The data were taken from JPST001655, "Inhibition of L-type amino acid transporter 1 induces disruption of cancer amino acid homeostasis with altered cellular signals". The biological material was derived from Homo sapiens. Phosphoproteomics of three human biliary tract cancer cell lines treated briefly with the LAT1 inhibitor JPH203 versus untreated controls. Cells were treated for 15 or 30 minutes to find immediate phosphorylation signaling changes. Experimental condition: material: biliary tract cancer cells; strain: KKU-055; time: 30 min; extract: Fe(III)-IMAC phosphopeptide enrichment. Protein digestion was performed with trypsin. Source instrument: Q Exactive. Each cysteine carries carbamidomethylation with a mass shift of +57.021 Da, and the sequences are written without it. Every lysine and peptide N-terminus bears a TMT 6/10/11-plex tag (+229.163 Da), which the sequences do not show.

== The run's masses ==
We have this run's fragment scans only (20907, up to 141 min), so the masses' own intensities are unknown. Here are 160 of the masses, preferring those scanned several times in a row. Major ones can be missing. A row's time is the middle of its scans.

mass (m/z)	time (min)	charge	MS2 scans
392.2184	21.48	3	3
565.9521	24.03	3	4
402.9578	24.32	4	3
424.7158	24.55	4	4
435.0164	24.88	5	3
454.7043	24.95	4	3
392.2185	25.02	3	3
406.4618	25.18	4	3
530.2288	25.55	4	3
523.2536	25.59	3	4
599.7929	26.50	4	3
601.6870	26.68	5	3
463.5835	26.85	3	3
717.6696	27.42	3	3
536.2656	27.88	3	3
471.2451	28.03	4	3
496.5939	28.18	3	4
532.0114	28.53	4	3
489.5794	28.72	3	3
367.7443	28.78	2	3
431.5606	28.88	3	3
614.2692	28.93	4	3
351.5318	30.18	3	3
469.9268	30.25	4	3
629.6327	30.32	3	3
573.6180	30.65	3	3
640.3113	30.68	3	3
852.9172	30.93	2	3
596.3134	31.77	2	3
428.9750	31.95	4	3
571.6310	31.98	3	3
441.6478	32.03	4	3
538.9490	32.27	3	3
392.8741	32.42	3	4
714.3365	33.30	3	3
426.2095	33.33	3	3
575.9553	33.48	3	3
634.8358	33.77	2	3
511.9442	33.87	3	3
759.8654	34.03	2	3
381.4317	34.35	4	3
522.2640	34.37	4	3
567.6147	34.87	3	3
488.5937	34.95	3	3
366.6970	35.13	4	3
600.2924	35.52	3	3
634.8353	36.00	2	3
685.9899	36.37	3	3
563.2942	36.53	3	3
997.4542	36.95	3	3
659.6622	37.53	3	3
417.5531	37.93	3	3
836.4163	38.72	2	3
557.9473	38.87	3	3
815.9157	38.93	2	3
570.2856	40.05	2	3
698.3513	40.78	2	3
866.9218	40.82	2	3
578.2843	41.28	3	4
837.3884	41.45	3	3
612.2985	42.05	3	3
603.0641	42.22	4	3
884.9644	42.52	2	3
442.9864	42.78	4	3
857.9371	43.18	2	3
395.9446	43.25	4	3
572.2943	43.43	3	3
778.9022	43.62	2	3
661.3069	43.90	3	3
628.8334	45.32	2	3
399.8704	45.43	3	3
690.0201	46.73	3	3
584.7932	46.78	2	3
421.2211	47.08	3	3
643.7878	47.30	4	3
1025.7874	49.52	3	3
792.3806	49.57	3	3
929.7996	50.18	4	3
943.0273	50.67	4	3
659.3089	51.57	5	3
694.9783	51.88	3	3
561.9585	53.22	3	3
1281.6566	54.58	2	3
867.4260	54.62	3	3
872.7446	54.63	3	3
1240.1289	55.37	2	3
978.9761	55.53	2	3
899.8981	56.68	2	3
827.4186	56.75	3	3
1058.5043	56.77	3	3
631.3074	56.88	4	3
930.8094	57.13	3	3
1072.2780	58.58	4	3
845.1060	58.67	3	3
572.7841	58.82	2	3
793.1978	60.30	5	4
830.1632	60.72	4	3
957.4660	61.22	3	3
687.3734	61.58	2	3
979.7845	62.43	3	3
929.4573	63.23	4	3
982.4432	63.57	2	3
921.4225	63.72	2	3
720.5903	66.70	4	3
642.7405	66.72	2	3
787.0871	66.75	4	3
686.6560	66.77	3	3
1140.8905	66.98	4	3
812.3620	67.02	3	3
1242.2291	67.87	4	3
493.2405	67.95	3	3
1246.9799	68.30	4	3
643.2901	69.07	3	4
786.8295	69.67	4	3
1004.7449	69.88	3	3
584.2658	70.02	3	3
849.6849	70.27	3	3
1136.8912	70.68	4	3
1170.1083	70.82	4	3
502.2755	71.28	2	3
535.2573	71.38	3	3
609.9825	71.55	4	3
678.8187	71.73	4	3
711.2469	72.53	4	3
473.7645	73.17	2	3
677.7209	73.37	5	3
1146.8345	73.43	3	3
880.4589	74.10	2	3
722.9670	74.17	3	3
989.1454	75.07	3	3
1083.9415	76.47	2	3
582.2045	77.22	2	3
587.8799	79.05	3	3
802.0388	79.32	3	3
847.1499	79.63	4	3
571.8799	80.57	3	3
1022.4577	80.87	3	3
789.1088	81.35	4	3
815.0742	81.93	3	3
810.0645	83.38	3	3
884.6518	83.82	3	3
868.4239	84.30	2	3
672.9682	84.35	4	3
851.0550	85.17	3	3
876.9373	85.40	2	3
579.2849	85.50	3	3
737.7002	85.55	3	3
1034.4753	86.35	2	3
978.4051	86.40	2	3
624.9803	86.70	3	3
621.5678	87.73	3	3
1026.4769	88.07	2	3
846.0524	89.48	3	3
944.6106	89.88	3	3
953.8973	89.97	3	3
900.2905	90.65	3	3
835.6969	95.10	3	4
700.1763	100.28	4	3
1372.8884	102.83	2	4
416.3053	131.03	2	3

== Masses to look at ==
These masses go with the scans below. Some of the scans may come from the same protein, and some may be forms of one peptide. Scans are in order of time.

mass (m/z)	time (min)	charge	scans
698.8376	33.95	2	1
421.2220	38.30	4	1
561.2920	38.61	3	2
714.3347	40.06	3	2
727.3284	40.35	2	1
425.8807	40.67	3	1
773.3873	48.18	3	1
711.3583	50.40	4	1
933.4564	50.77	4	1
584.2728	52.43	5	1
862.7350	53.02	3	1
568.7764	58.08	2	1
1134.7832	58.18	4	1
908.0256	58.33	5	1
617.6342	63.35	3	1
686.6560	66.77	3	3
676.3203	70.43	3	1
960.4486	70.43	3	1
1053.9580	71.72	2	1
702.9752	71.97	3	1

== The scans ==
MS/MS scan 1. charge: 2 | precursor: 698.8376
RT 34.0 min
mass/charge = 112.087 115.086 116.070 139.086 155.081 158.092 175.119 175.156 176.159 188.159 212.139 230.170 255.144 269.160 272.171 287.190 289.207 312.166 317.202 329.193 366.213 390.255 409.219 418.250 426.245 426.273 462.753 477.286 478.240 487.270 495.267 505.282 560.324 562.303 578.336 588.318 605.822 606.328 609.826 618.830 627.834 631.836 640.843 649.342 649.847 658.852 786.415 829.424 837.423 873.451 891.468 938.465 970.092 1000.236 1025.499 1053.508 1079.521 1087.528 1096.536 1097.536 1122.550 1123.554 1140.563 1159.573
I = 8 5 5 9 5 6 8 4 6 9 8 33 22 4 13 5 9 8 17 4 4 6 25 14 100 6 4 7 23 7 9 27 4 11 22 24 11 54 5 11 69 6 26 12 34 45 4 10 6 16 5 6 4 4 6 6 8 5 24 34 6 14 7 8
Best hit: STSTPTS[Phospho]PGPR (highly likely, 95%)
Source protein: Ataxin-2-like protein (ATXN2L, Q8WWM7)
Interpreted peaks:
Imm-R-NH3 112.087
internal-PG 155.081
y1-NH3 158.092
y1 175.119
whole tag 230.170
y2-NH3 255.144
y2 272.171
a1 289.207
y3-NH3 312.166
b1 317.202
y3 329.193
a2 390.255
y4-NH3 409.219
b2 418.250
y4 426.245
a3 477.286
b3-H2O 487.270
y5-H3PO4 495.267
b3 505.282
a4 578.336
b4-H2O 588.318
b4 606.328
parent-H3PO4(2+) 649.847
b6-H2O 786.415
b7-H3PO4 873.451

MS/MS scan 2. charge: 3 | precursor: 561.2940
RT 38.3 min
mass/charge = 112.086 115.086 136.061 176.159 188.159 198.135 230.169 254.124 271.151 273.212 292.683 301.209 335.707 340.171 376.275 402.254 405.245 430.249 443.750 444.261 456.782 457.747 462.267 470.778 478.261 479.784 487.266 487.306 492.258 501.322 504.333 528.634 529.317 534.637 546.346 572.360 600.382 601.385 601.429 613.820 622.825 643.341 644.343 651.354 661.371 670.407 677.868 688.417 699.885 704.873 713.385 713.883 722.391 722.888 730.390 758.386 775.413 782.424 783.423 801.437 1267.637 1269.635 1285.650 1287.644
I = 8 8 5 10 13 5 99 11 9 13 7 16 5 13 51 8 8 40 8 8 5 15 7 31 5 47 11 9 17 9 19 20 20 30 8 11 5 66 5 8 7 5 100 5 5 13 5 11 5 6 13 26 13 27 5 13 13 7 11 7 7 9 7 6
Best hit: AEVDNRS[Phospho]PQK (almost certain, 99%)
Source protein: ORC ubiquitin ligase 1 (OBI1, Q5W0B1)
Interpreted peaks:
Imm-R-NH3 112.086
whole tag 230.169
internal-NR 271.151
a1 273.212
y3-NH3(2+) 292.683
b1 301.209
y4-H3PO4(2+) 335.707
y1 376.275
a2 402.254
b2 430.249
b6(2+) 457.747
y6-H3PO4(2+) 470.778
y2-NH3 487.306
b7-H3PO4(2+) 492.258
a3 501.322
y2 504.333
parent-H3PO4(3+) 528.634
b3 529.317
y3 601.385
b4 644.343
y4-H3PO4 670.407
a5 730.390
b5 758.386

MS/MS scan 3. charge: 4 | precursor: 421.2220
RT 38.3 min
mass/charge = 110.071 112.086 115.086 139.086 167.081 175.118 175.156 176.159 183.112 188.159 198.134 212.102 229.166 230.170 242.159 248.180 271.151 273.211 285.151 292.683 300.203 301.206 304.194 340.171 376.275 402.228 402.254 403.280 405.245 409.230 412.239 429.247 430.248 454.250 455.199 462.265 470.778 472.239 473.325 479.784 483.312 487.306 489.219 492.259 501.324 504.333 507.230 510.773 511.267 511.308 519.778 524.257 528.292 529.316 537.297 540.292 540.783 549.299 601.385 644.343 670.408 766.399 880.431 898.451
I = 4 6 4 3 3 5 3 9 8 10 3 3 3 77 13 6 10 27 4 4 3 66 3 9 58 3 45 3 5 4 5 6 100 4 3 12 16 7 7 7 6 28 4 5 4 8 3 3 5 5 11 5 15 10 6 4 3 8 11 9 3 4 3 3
The same neutral mass as scan 2, at another charge and at about the same time. Recurring here: that scan's b1, b2, b3, b4, y1, y2 and y3.
Best hit: AEVDNRS[Phospho]PQK (almost certain, 99%)
Source protein: ORC ubiquitin ligase 1 (OBI1, Q5W0B1)
Interpreted peaks:
Imm-R-NH3 112.086
whole tag 230.170
internal-NR 271.151
a1 273.211
y3-NH3(2+) 292.683
b1 301.206
y1 376.275
a2 402.254
b2-H2O 412.239
b2 430.248
y6-H3PO4(2+) 470.778
y2-NH3 487.306
b7-H3PO4(2+) 492.259
a3 501.324
y2 504.333
b3-H2O 511.308
y7-H3PO4(2+) 528.292
b3 529.316
b8-H3PO4(2+) 540.783
y3 601.385
b4 644.343
y4-H3PO4 670.408

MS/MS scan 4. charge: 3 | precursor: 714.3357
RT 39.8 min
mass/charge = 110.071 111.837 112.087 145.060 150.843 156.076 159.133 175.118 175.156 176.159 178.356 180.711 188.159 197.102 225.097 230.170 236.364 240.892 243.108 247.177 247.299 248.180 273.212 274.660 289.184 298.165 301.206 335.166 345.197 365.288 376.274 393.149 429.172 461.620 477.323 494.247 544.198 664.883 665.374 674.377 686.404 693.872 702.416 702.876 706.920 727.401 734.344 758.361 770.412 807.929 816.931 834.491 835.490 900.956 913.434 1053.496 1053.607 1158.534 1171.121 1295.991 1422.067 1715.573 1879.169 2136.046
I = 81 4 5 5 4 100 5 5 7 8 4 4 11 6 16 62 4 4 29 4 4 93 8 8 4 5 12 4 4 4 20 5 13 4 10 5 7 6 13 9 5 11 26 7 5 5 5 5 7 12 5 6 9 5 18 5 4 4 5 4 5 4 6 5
Best hit: no peptide assigned

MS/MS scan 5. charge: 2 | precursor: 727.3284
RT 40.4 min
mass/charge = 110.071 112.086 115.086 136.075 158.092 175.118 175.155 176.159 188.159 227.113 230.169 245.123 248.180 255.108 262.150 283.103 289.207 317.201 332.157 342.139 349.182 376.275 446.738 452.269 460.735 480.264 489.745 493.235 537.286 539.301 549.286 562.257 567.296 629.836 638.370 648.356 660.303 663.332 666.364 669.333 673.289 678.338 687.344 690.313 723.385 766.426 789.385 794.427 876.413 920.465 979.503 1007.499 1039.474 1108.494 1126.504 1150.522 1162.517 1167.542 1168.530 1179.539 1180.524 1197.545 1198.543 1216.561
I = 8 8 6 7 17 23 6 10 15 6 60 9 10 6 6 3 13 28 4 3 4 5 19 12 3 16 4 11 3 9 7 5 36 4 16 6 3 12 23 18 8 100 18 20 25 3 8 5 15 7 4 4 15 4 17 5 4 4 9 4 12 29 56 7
Best hit: SYSVGAS[Phospho]GSSSR (almost certain, 99%)
Source protein: Cleavage and polyadenylation specificity factor subunit 7 (CPSF7, Q8N684)
Interpreted peaks:
Imm-R-NH3 112.086
Imm-Y 136.075
y1-NH3 158.092
y1 175.118
whole tag 230.169
y2-NH3 245.123
y2 262.150
a1 289.207
b1 317.201
y3-NH3 332.157
y3 349.182
a2 452.269
b2 480.264
y5 493.235
a3 539.301
b3-H2O 549.286
y6-H3PO4 562.257
b3 567.296
a4 638.370
b4-H2O 648.356
b4 666.364
parent-H3PO4(2+) 678.338
y8-H3PO4 690.313
b5 723.385
a6 766.426
y9-H3PO4 789.385
b6 794.427
y10-H3PO4 876.413
b8-H3PO4 920.465
b9-H3PO4 1007.499
y11-H3PO4 1039.474

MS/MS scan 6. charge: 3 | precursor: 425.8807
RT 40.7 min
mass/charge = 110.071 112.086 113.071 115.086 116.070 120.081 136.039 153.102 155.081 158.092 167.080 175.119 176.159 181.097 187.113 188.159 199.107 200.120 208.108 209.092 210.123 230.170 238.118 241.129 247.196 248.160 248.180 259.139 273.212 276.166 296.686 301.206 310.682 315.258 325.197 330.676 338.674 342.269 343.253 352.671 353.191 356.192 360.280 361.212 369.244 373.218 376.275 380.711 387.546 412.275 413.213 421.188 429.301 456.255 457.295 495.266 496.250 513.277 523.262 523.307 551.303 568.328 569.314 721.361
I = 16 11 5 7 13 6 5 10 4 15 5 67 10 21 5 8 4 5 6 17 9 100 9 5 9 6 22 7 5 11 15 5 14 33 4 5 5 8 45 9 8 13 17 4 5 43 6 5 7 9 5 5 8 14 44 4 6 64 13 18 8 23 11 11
Best hit: not identified

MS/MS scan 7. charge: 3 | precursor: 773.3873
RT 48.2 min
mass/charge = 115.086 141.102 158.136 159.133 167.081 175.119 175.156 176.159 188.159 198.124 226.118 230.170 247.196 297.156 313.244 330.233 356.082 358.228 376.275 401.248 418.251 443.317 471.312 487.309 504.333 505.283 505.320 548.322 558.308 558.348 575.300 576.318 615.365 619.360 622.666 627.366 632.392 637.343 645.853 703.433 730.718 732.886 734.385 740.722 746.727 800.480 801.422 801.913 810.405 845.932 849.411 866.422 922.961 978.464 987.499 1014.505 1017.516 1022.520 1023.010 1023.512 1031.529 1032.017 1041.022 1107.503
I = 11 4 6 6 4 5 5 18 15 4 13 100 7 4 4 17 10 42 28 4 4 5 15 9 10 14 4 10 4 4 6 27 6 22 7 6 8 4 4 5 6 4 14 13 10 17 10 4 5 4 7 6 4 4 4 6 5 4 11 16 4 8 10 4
Best hit: QISS[Phospho]EKEEDDNEK (highly likely, 95%)
Source protein: Protein CDV3 homolog (CDV3, Q9UKY7)
Interpreted peaks:
whole tag 230.170
a1 330.233
b1 358.228
y1 376.275
a2 443.317
b2 471.312
y2-H2O 487.309
y2 505.320
b3 558.348
y3 619.360
b4-H3PO4 627.366
y8(2+) 732.886
y4 734.385
parent-H3PO4(3+) 740.722
y5 849.411
y6 978.464
y7 1107.503

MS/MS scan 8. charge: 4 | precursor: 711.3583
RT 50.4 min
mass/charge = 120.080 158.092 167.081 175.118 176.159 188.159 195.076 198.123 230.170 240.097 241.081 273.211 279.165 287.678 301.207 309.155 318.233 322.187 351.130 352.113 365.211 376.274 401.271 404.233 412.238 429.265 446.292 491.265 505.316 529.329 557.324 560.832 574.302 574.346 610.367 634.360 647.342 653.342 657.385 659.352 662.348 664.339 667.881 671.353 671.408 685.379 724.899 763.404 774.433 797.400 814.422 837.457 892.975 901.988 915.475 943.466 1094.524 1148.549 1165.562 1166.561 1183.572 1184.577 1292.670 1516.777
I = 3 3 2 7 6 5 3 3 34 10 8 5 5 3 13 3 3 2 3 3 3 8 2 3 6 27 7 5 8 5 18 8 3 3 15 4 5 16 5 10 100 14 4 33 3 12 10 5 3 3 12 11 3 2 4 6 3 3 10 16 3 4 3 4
Best hit: AQQQEEQGS[Phospho]VNDVKEEEK (almost certain, 99%)
Source protein: Ribosomal biogenesis protein LAS1L (LAS1L, Q9Y4W2)
Interpreted peaks:
whole tag 230.170
a1 273.211
b1 301.207
y1 376.274
a2 401.271
b2-NH3 412.238
b2 429.265
y2 505.316
a3 529.329
b3 557.324
y5(2+) 560.832
y6(2+) 610.367
y3 634.360
a4 657.385
y7(2+) 667.881
b4 685.379
y8(2+) 724.899
y4 763.404
y9(2+) 774.433
b5-NH3 797.400
b5 814.422
y11-H3PO4(2+) 837.457
a6 915.475
b6 943.466

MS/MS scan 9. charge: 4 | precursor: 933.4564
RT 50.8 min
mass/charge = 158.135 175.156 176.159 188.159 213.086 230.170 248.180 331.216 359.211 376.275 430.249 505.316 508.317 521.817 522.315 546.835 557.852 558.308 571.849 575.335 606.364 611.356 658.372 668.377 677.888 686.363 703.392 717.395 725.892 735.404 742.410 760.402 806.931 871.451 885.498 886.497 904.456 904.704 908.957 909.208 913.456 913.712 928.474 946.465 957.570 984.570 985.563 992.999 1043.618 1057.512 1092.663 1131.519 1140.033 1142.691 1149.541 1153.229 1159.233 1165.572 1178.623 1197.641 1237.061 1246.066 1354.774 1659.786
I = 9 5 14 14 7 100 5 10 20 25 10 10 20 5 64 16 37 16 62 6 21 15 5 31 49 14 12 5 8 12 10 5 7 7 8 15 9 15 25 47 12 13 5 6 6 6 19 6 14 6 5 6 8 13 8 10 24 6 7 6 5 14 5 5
Best hit: EAQQKVPDEEENEES[Phospho]DNEKETEK (almost certain, 99%)
Source protein: DNA topoisomerase 2-alpha (TOP2A, P11388)
Interpreted peaks:
internal-PD 213.086
whole tag 230.170
a1 331.216
b1 359.211
y1 376.275
b2 430.249
y2 505.316
b5(2+) 522.315
y5(2+) 546.835
b3 558.308
b6(2+) 571.849
y3 606.364
y6(2+) 611.356
a4 658.372
y7(2+) 668.377
b8(2+) 677.888
b4 686.363
y4-H2O 717.395
y8(2+) 725.892
y4 735.404
b9(2+) 742.410
y9-H3PO4(2+) 760.402
b10(2+) 806.931
b11(2+) 871.451
parent-H3PO4(4+) 908.957
parent-H3PO4(4+)+i 909.208
b12(2+) 928.474
y12-H3PO4(2+) 946.465
b13(2+) 992.999
b5 1043.618
b14(2+) 1057.512
y5 1092.663
y15-H3PO4(2+) 1140.033
b6 1142.691
b16-H3PO4(2+) 1149.541
y17-H3PO4(2+) 1246.066
b8 1354.774

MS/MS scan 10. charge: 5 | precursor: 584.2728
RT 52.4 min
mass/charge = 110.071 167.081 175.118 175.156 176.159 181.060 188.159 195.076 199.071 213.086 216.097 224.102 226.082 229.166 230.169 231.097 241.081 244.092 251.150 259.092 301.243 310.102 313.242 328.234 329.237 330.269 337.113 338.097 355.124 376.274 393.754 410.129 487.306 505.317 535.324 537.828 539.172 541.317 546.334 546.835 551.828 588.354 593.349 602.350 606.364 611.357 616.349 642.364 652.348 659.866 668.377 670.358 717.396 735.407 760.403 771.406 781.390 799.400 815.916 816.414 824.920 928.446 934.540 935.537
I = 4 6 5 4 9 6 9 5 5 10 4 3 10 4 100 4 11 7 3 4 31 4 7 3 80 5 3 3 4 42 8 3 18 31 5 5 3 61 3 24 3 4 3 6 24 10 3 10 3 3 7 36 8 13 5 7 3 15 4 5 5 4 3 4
Against scan 9, this peptide measures about 813.47 Da lighter. Shared peaks include that scan's y1, y2, y3, y4, y5(2+), y6(2+) and y7(2+). Shifted by that mass: scan 9's b8 to 541.317 (b3 here).
Best hit: VPDEEENEES[Phospho]DNEKETEK (almost certain, 99%)
Source protein: DNA topoisomerase 2-alpha (TOP2A, P11388)
Interpreted peaks:
internal-PD 213.086
internal-EN-CO 216.097
internal-EN-H2O 226.082
whole tag 230.169
internal-ET 231.097
internal-EE-H2O 241.081
internal-EN 244.092
internal-EE 259.092
a1 301.243
b1 329.237
y1 376.274
y2-H2O 487.306
y2 505.317
y5-H2O(2+) 537.828
b3 541.317
y5(2+) 546.835
y3-H2O 588.354
y6-H2O(2+) 602.350
y3 606.364
y6(2+) 611.357
internal-EKE 616.349
a4 642.364
b4-H2O 652.348
y7-NH3(2+) 659.866
y7(2+) 668.377
b4 670.358
y4-H2O 717.396
y4 735.407
y9-H3PO4(2+) 760.403
a5 771.406
b5-H2O 781.390
b5 799.400
y10-H3PO4(2+) 824.920
b6 928.446

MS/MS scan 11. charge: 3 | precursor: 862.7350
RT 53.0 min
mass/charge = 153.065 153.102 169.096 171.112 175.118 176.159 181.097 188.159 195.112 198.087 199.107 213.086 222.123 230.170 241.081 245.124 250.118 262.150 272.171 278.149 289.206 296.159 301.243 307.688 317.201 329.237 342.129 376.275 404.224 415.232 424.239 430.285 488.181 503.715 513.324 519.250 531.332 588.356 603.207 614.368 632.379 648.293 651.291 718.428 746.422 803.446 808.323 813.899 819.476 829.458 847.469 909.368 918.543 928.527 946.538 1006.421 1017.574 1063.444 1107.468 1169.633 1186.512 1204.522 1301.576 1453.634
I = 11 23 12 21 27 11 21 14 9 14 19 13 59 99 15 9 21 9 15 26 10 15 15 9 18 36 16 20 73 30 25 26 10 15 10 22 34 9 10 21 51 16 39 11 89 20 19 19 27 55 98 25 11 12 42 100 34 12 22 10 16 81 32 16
Best hit: VTTTNTVAST[Phospho]PPTPTCEDAASR (more likely than not, 75%) / VTTTNTVAS[Phospho]TPPTPTCEDAASR (less likely, 25%)
Localization is not certain.
Source protein: DDB1- and CUL4-associated factor 5 (DCAF5, Q96JK2)
Interpreted peaks, taking the likeliest candidate:
internal-VA 171.112
y1 175.118
internal-PT-H2O 181.097
internal-PP 195.112
internal-PT 199.107
whole tag 230.170
y2-NH3 245.124
y2 262.150
internal-PPT-H2O 278.149
internal-PPT 296.159
a1 301.243
b1 329.237
y4 404.224
b2 430.285
internal-PTCE 488.181
y9(2+) 503.715
b3-H2O 513.324
y5 519.250
b3 531.332
internal-PTCED 603.207
b4-H2O 614.368
b4 632.379
y6 648.293
y12(2+) 651.291
a5 718.428
b5 746.422
y7 808.323
a6 819.476
b6-H2O 829.458
b6 847.469
y8 909.368
a7 918.543
b7-H2O 928.527
b7 946.538
y9 1006.421
b8 1017.574
y10 1107.468
y11-H2O 1186.512
y11 1204.522
y12 1301.576

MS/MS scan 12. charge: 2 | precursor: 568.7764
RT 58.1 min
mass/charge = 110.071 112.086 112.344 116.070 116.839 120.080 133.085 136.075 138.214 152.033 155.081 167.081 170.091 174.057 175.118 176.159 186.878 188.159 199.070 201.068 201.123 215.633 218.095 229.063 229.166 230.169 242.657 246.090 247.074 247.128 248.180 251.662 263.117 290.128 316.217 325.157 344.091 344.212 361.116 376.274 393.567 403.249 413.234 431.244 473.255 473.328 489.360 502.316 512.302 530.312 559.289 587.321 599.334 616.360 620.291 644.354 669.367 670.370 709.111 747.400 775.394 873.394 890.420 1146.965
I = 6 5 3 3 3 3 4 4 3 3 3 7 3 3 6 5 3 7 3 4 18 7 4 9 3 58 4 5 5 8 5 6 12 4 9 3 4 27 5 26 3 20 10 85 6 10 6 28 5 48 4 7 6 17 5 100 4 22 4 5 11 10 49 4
Best hit: NSVNMDLD (almost certain, 99%)
Source protein: Heat shock protein 105 kDa (HSPH1, Q92598)
Interpreted peaks:
internal-NM-CO 218.095
whole tag 230.169
internal-NM 246.090
internal-MD 247.074
y2 247.128
a1 316.217
b1 344.212
internal-NMD 361.116
a2 403.249
b2-H2O 413.234
b2 431.244
a3 502.316
b3-H2O 512.302
b3 530.312
a4 616.360
b4 644.354
a5 747.400
b5 775.394
b6-NH3 873.394
b6 890.420

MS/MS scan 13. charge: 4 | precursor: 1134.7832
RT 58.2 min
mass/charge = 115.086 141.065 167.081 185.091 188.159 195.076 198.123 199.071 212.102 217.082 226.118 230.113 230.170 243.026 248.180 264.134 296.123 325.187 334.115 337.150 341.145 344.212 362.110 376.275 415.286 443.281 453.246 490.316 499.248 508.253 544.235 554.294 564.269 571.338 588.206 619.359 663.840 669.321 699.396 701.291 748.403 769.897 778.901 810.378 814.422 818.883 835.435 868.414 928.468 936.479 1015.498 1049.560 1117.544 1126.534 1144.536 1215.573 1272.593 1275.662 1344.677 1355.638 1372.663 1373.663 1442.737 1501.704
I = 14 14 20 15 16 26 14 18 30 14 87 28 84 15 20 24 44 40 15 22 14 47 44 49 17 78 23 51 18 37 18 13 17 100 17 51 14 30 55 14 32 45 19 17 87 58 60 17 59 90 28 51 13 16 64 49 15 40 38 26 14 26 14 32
Best hit: NVQQDNSEAGTQPQVQTDAQQTSQSPPS[Phospho]PELTSEENK (highly likely, 95%)
Source protein: Heat shock protein 105 kDa (HSPH1, Q92598)
Interpreted peaks:
internal-SP-H2O 167.081
internal-SP 185.091
internal-QP-CO 198.123
internal-SE-H2O 199.071
internal-TQ-H2O 212.102
internal-SE 217.082
internal-QP 226.118
internal-TQ 230.113
whole tag 230.170
internal-PQV 325.187
b1 344.212
internal-PPS[Phospho] 362.110
y1 376.275
a2 415.286
b2 443.281
internal-QPQV 453.246
y2 490.316
internal-PQVQT 554.294
b3 571.338
internal-PPS[Phospho]PE 588.206
y3 619.359
internal-PQVQTD 669.321
b4 699.396
internal-PPS[Phospho]PEL 701.291
y4 748.403
y12-H3PO4(2+) 769.897
y12-NH3(2+) 810.378
b5 814.422
y12(2+) 818.883
y5 835.435
b6 928.468
y6 936.479
b7 1015.498
y7 1049.560
b8-H2O 1126.534
b8 1144.536
b9 1215.573
b10 1272.593
y9 1275.662
y10-H3PO4 1344.677
b11-H2O 1355.638
b12 1501.704

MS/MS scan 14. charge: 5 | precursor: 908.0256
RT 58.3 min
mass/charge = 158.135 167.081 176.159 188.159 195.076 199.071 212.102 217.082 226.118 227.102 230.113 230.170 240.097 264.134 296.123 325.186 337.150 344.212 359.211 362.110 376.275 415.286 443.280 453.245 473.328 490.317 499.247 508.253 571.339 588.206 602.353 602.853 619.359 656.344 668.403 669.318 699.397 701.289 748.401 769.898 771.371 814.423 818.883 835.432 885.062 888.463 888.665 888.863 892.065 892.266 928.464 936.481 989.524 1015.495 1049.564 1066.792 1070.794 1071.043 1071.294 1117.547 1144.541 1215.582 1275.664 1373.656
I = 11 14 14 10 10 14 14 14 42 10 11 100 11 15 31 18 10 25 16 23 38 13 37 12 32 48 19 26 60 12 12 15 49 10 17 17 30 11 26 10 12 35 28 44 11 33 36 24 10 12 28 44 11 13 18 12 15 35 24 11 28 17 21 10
The same neutral mass as scan 13, at another charge and at about the same time. Recurring here: that scan's y2, y3, y4, y5, y6, y7, y9 and y12(2+).
Best hit: NVQQDNSEAGTQPQVQTDAQQTSQSPPS[Phospho]PELTSEENK (highly likely, 95%)
Source protein: Heat shock protein 105 kDa (HSPH1, Q92598)
Interpreted peaks:
internal-SE-H2O 199.071
internal-TQ-H2O 212.102
internal-SE 217.082
internal-QP 226.118
internal-PE 227.102
internal-TQ 230.113
whole tag 230.170
internal-PQV 325.186
b1 344.212
internal-PPS[Phospho] 362.110
y1 376.275
a2 415.286
b2 443.280
internal-QPQV 453.245
y2 490.317
b3 571.339
internal-PPS[Phospho]PE 588.206
y3 619.359
internal-PQVQTD 669.318
b4 699.397
internal-PPS[Phospho]PEL 701.289
y4 748.401
y12-H3PO4(2+) 769.898
b5 814.423
y12(2+) 818.883
y5 835.432
b6 928.464
y6 936.481
b7 1015.495
y7 1049.564
b8 1144.541
b9 1215.582
y9 1275.664
b11 1373.656

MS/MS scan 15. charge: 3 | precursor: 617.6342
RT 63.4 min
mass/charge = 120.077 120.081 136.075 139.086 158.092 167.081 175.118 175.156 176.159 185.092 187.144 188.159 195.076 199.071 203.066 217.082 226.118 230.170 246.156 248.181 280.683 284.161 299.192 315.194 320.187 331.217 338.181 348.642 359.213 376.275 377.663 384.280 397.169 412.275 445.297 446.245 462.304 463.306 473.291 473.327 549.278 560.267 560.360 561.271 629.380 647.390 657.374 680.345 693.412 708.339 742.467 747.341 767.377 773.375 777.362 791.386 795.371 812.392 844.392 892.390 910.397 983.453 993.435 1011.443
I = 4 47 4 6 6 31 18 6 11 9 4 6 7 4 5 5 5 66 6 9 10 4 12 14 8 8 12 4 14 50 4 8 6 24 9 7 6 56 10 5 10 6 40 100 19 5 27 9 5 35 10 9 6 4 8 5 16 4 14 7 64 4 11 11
Best hit: ESDFSDTLS[Phospho]PSK (almost certain, 99%)
Source protein: Sarcolemmal membrane-associated protein (SLMAP, Q14BN4)
Interpreted peaks:
Imm-F 120.081
internal-PS-H2O 167.081
internal-PS 185.092
internal-DT-H2O 199.071
internal-SD 203.066
internal-DT 217.082
whole tag 230.170
y3(2+) 280.683
y4-H3PO4(2+) 315.194
a1 331.217
b1 359.213
y1 376.275
y2-H2O 445.297
b2 446.245
y2 463.306
y3 560.360
b3 561.271
y4-H3PO4 629.380
a4 680.345
b4 708.339
y5-H3PO4 742.467
a5 767.377
b5-H2O 777.362
b5 795.371
b6-H2O 892.390
b6 910.397
a7 983.453
b7-H2O 993.435
b7 1011.443

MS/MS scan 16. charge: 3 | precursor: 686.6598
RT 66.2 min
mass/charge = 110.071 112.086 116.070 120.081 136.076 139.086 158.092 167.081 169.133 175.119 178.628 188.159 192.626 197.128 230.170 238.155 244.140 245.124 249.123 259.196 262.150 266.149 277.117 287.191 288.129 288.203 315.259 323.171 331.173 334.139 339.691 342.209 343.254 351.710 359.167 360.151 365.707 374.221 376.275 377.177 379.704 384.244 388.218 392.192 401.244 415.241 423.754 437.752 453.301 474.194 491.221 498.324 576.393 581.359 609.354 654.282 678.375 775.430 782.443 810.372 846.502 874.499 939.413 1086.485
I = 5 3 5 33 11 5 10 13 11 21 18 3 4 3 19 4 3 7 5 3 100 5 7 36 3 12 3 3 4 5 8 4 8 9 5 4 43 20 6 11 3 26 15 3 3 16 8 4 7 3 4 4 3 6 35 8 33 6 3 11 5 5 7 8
Best hit: GPPQSPVFEGVY[Phospho]NN[Deamidated]SR (less likely, 35%) / GPPQS[Phospho]PVFEGVYNNSR via the M+1 peak (less likely, 30%)
Source protein: Ataxin-2-like protein (ATXN2L, Q8WWM7), if the peptide is right
Interpreted peaks, taking the likeliest candidate:
Imm-R-NH3 112.086
Imm-F 120.081
Imm-Y 136.076
y1-NH3 158.092
internal-PV-CO 169.133
y1 175.119
internal-PV 197.128
whole tag 230.170
y2-H2O 244.140
y2-NH3 245.124
internal-FE-CO 249.123
a1 259.196
y2 262.150
internal-FE 277.117
b1 287.191
internal-PPQ 323.171
internal-FEG 334.139
y3-H2O 359.167
y3-NH3 360.151
y3 377.177
b2 384.244
a3 453.301
y4-NH3 474.194
y4 491.221
a4 581.359
b4 609.354
b5-H2O 678.375
b6-H2O 775.430
b7-H2O 874.499

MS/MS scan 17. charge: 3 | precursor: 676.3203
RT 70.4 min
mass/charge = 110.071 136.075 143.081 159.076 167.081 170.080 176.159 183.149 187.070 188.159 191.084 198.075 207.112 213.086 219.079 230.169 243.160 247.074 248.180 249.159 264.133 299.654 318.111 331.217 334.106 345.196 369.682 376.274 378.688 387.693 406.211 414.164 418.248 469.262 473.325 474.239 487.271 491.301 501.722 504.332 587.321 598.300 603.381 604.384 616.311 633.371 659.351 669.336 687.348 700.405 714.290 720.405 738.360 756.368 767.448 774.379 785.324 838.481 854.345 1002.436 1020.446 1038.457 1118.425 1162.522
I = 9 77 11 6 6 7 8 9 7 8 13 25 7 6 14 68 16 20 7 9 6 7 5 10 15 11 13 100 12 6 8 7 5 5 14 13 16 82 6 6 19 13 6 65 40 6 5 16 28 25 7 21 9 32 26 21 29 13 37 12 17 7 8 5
Best hit: TSS[Phospho]EASMDAAYLDK (highly likely, 95%)
Source protein: ORC ubiquitin ligase 1 (OBI1, Q5W0B1)
Interpreted peaks:
Imm-Y 136.075
internal-AA 143.081
internal-AS 159.076
internal-DA 187.070
internal-SM-CO 191.084
internal-SM 219.079
whole tag 230.169
internal-MD 247.074
internal-MDA 318.111
b1 331.217
internal-SMD 334.106
y1 376.274
b2 418.248
b3-H3PO4 487.271
y2 491.301
y3 604.384
b4-H3PO4 616.311
b5-H3PO4 687.348
b4 714.290
y12-H3PO4(2+) 756.368
y4 767.448
b6-H3PO4 774.379
b5 785.324
y5 838.481
b6-H2O 854.345
b8-H3PO4 1020.446
b8 1118.425
b10-H3PO4 1162.522

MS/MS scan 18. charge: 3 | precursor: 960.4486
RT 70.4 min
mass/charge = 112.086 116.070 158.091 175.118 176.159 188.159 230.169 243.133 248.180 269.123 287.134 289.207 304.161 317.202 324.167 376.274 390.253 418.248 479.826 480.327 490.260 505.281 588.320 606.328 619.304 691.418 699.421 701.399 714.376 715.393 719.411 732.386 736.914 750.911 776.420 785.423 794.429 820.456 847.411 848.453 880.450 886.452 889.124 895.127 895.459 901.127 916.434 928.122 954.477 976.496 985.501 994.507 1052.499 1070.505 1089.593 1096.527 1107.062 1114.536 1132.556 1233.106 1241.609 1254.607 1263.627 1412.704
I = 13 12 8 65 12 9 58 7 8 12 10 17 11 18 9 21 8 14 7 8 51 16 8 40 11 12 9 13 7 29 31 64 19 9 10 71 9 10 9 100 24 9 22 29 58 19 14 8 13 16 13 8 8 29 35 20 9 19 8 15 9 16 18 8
Best hit: STSTLEIQPSRAS[Phospho]PTS[Phospho]DIESVER (highly likely, 90%) / STSTLEIQPSRAS[Phospho]PT[Phospho]SDIESVER (less likely, 10%)
Localization is not certain.
Source protein: DDB1- and CUL4-associated factor 5 (DCAF5, Q96JK2)
Interpreted peaks, taking the likeliest candidate:
Imm-R-NH3 112.086
y1-NH3 158.091
y1 175.118
whole tag 230.169
internal-LE 243.133
y2-NH3 287.134
a1 289.207
y2 304.161
b1 317.202
a2 390.253
b2 418.248
y4 490.260
b3 505.281
b4-H2O 588.320
b4 606.328
y5 619.304
a5 691.418
b5-H2O 701.399
y6-H2O 714.376
b11(2+) 715.393
b5 719.411
y6 732.386
b12(2+) 750.911
b13-H3PO4(2+) 785.423
a6 820.456
y7 847.411
b6 848.453
y8-H3PO4 916.434
b8 1089.593
y10-H3PO4 1114.536

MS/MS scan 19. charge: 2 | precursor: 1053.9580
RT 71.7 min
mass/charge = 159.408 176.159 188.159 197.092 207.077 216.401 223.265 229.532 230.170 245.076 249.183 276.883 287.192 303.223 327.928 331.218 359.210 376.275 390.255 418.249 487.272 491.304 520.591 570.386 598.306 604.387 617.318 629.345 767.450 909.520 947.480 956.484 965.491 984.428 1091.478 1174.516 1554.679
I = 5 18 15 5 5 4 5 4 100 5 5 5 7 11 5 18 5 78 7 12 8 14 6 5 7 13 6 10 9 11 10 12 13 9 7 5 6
Against scan 17, this peptide measures about 79.96 Da heavier. Recurring here: that scan's b1, b2, y1, y2, y3 and y4.
Best hit: TSS[Phospho]EAS[Phospho]MDAAYLDK (highly likely, 95%)
Source protein: ORC ubiquitin ligase 1 (OBI1, Q5W0B1)
Interpreted peaks:
whole tag 230.170
a1 303.223
b1 331.218
y1 376.275
a2 390.255
b2 418.249
b3-H3PO4 487.272
y2 491.304
y3 604.387
y4 767.450
y6 909.520

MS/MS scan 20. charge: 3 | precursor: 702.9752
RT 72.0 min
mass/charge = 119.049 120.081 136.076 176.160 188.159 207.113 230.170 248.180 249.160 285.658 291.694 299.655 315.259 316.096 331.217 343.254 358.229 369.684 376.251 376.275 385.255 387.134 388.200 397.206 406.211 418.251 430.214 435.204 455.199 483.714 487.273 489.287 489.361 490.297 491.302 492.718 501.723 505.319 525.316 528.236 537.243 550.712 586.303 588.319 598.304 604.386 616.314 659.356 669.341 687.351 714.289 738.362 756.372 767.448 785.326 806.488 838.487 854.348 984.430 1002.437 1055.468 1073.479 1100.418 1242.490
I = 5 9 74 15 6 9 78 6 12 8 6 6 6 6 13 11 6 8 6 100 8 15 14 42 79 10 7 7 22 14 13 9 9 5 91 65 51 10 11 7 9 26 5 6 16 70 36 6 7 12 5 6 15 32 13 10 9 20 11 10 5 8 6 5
Same neutral mass as scan 19, in a different charge state and at about the same time. Recurring here: that scan's b1, b2, y1, y2, y3 and y4.
Best hit: TSS[Phospho]EAS[Phospho]MDAAYLDK (highly likely, 95%)
Source protein: ORC ubiquitin ligase 1 (OBI1, Q5W0B1)
Interpreted peaks:
Imm-Y 136.076
whole tag 230.170
b1 331.217
y1 376.275
b2 418.251
b3-H3PO4 487.273
y2 491.302
y3 604.386
b4-H3PO4 616.314
b5-H3PO4 687.351
b4 714.289
y4 767.448
b5 785.326
y5 838.487
b6-H3PO4 854.348
b8-H3PO4 1100.418
b10-H3PO4 1242.490

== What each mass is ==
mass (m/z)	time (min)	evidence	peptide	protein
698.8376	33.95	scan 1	STSTPTS[Phospho]PGPR	ATXN2L
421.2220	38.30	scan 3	AEVDNRS[Phospho]PQK	OBI1
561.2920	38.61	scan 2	AEVDNRS[Phospho]PQK	OBI1
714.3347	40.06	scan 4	unknown	-
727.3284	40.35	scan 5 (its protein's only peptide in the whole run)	SYSVGAS[Phospho]GSSSR	CPSF7 (rests on one peptide)
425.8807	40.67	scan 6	unknown	-
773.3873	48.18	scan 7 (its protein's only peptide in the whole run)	QISS[Phospho]EKEEDDNEK	CDV3 (rests on one peptide)
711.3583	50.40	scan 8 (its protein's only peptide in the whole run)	AQQQEEQGS[Phospho]VNDVKEEEK	LAS1L (rests on one peptide)
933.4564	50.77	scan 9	EAQQKVPDEEENEES[Phospho]DNEKETEK	TOP2A
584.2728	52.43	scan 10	VPDEEENEES[Phospho]DNEKETEK	TOP2A
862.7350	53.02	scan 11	VTTTNTVAST[Phospho]PPTPTCEDAASR (site uncertain)	DCAF5
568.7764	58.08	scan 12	NSVNMDLD	HSPH1
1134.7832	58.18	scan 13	NVQQDNSEAGTQPQVQTDAQQTSQSPPS[Phospho]PELTSEENK	HSPH1
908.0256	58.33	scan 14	NVQQDNSEAGTQPQVQTDAQQTSQSPPS[Phospho]PELTSEENK	HSPH1
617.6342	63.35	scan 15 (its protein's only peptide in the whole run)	ESDFSDTLS[Phospho]PSK	SLMAP (rests on one peptide)
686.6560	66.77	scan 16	GPPQSPVFEGVY[Phospho]NN[Deamidated]SR (only a guess)	ATXN2L, if the peptide is right
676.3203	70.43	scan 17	TSS[Phospho]EASMDAAYLDK	OBI1
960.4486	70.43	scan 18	STSTLEIQPSRAS[Phospho]PTS[Phospho]DIESVER (site uncertain)	DCAF5
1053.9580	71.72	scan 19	TSS[Phospho]EAS[Phospho]MDAAYLDK	OBI1
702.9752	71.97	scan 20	TSS[Phospho]EAS[Phospho]MDAAYLDK	OBI1

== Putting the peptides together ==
- Scans 2, 3, 17, 19 and 20: 2 peptides of ORC ubiquitin ligase 1 (OBI1, Q5W0B1). These scans cover residues 204-213 and 524-537 of its 726 residues.
- Scans 9 and 10: 2 peptides of DNA topoisomerase 2-alpha (TOP2A, P11388). These scans cover residues 1092-1114 of its 1531 residues.
- Scans 11 and 18: 2 peptides of DDB1- and CUL4-associated factor 5 (DCAF5, Q96JK2). These scans cover residues 488-509 and 636-658 of its 942 residues.
- Scans 12, 13 and 14: 2 peptides of Heat shock protein 105 kDa (HSPH1, Q92598). These scans cover residues 530-566 and 851-858 of its 858 residues.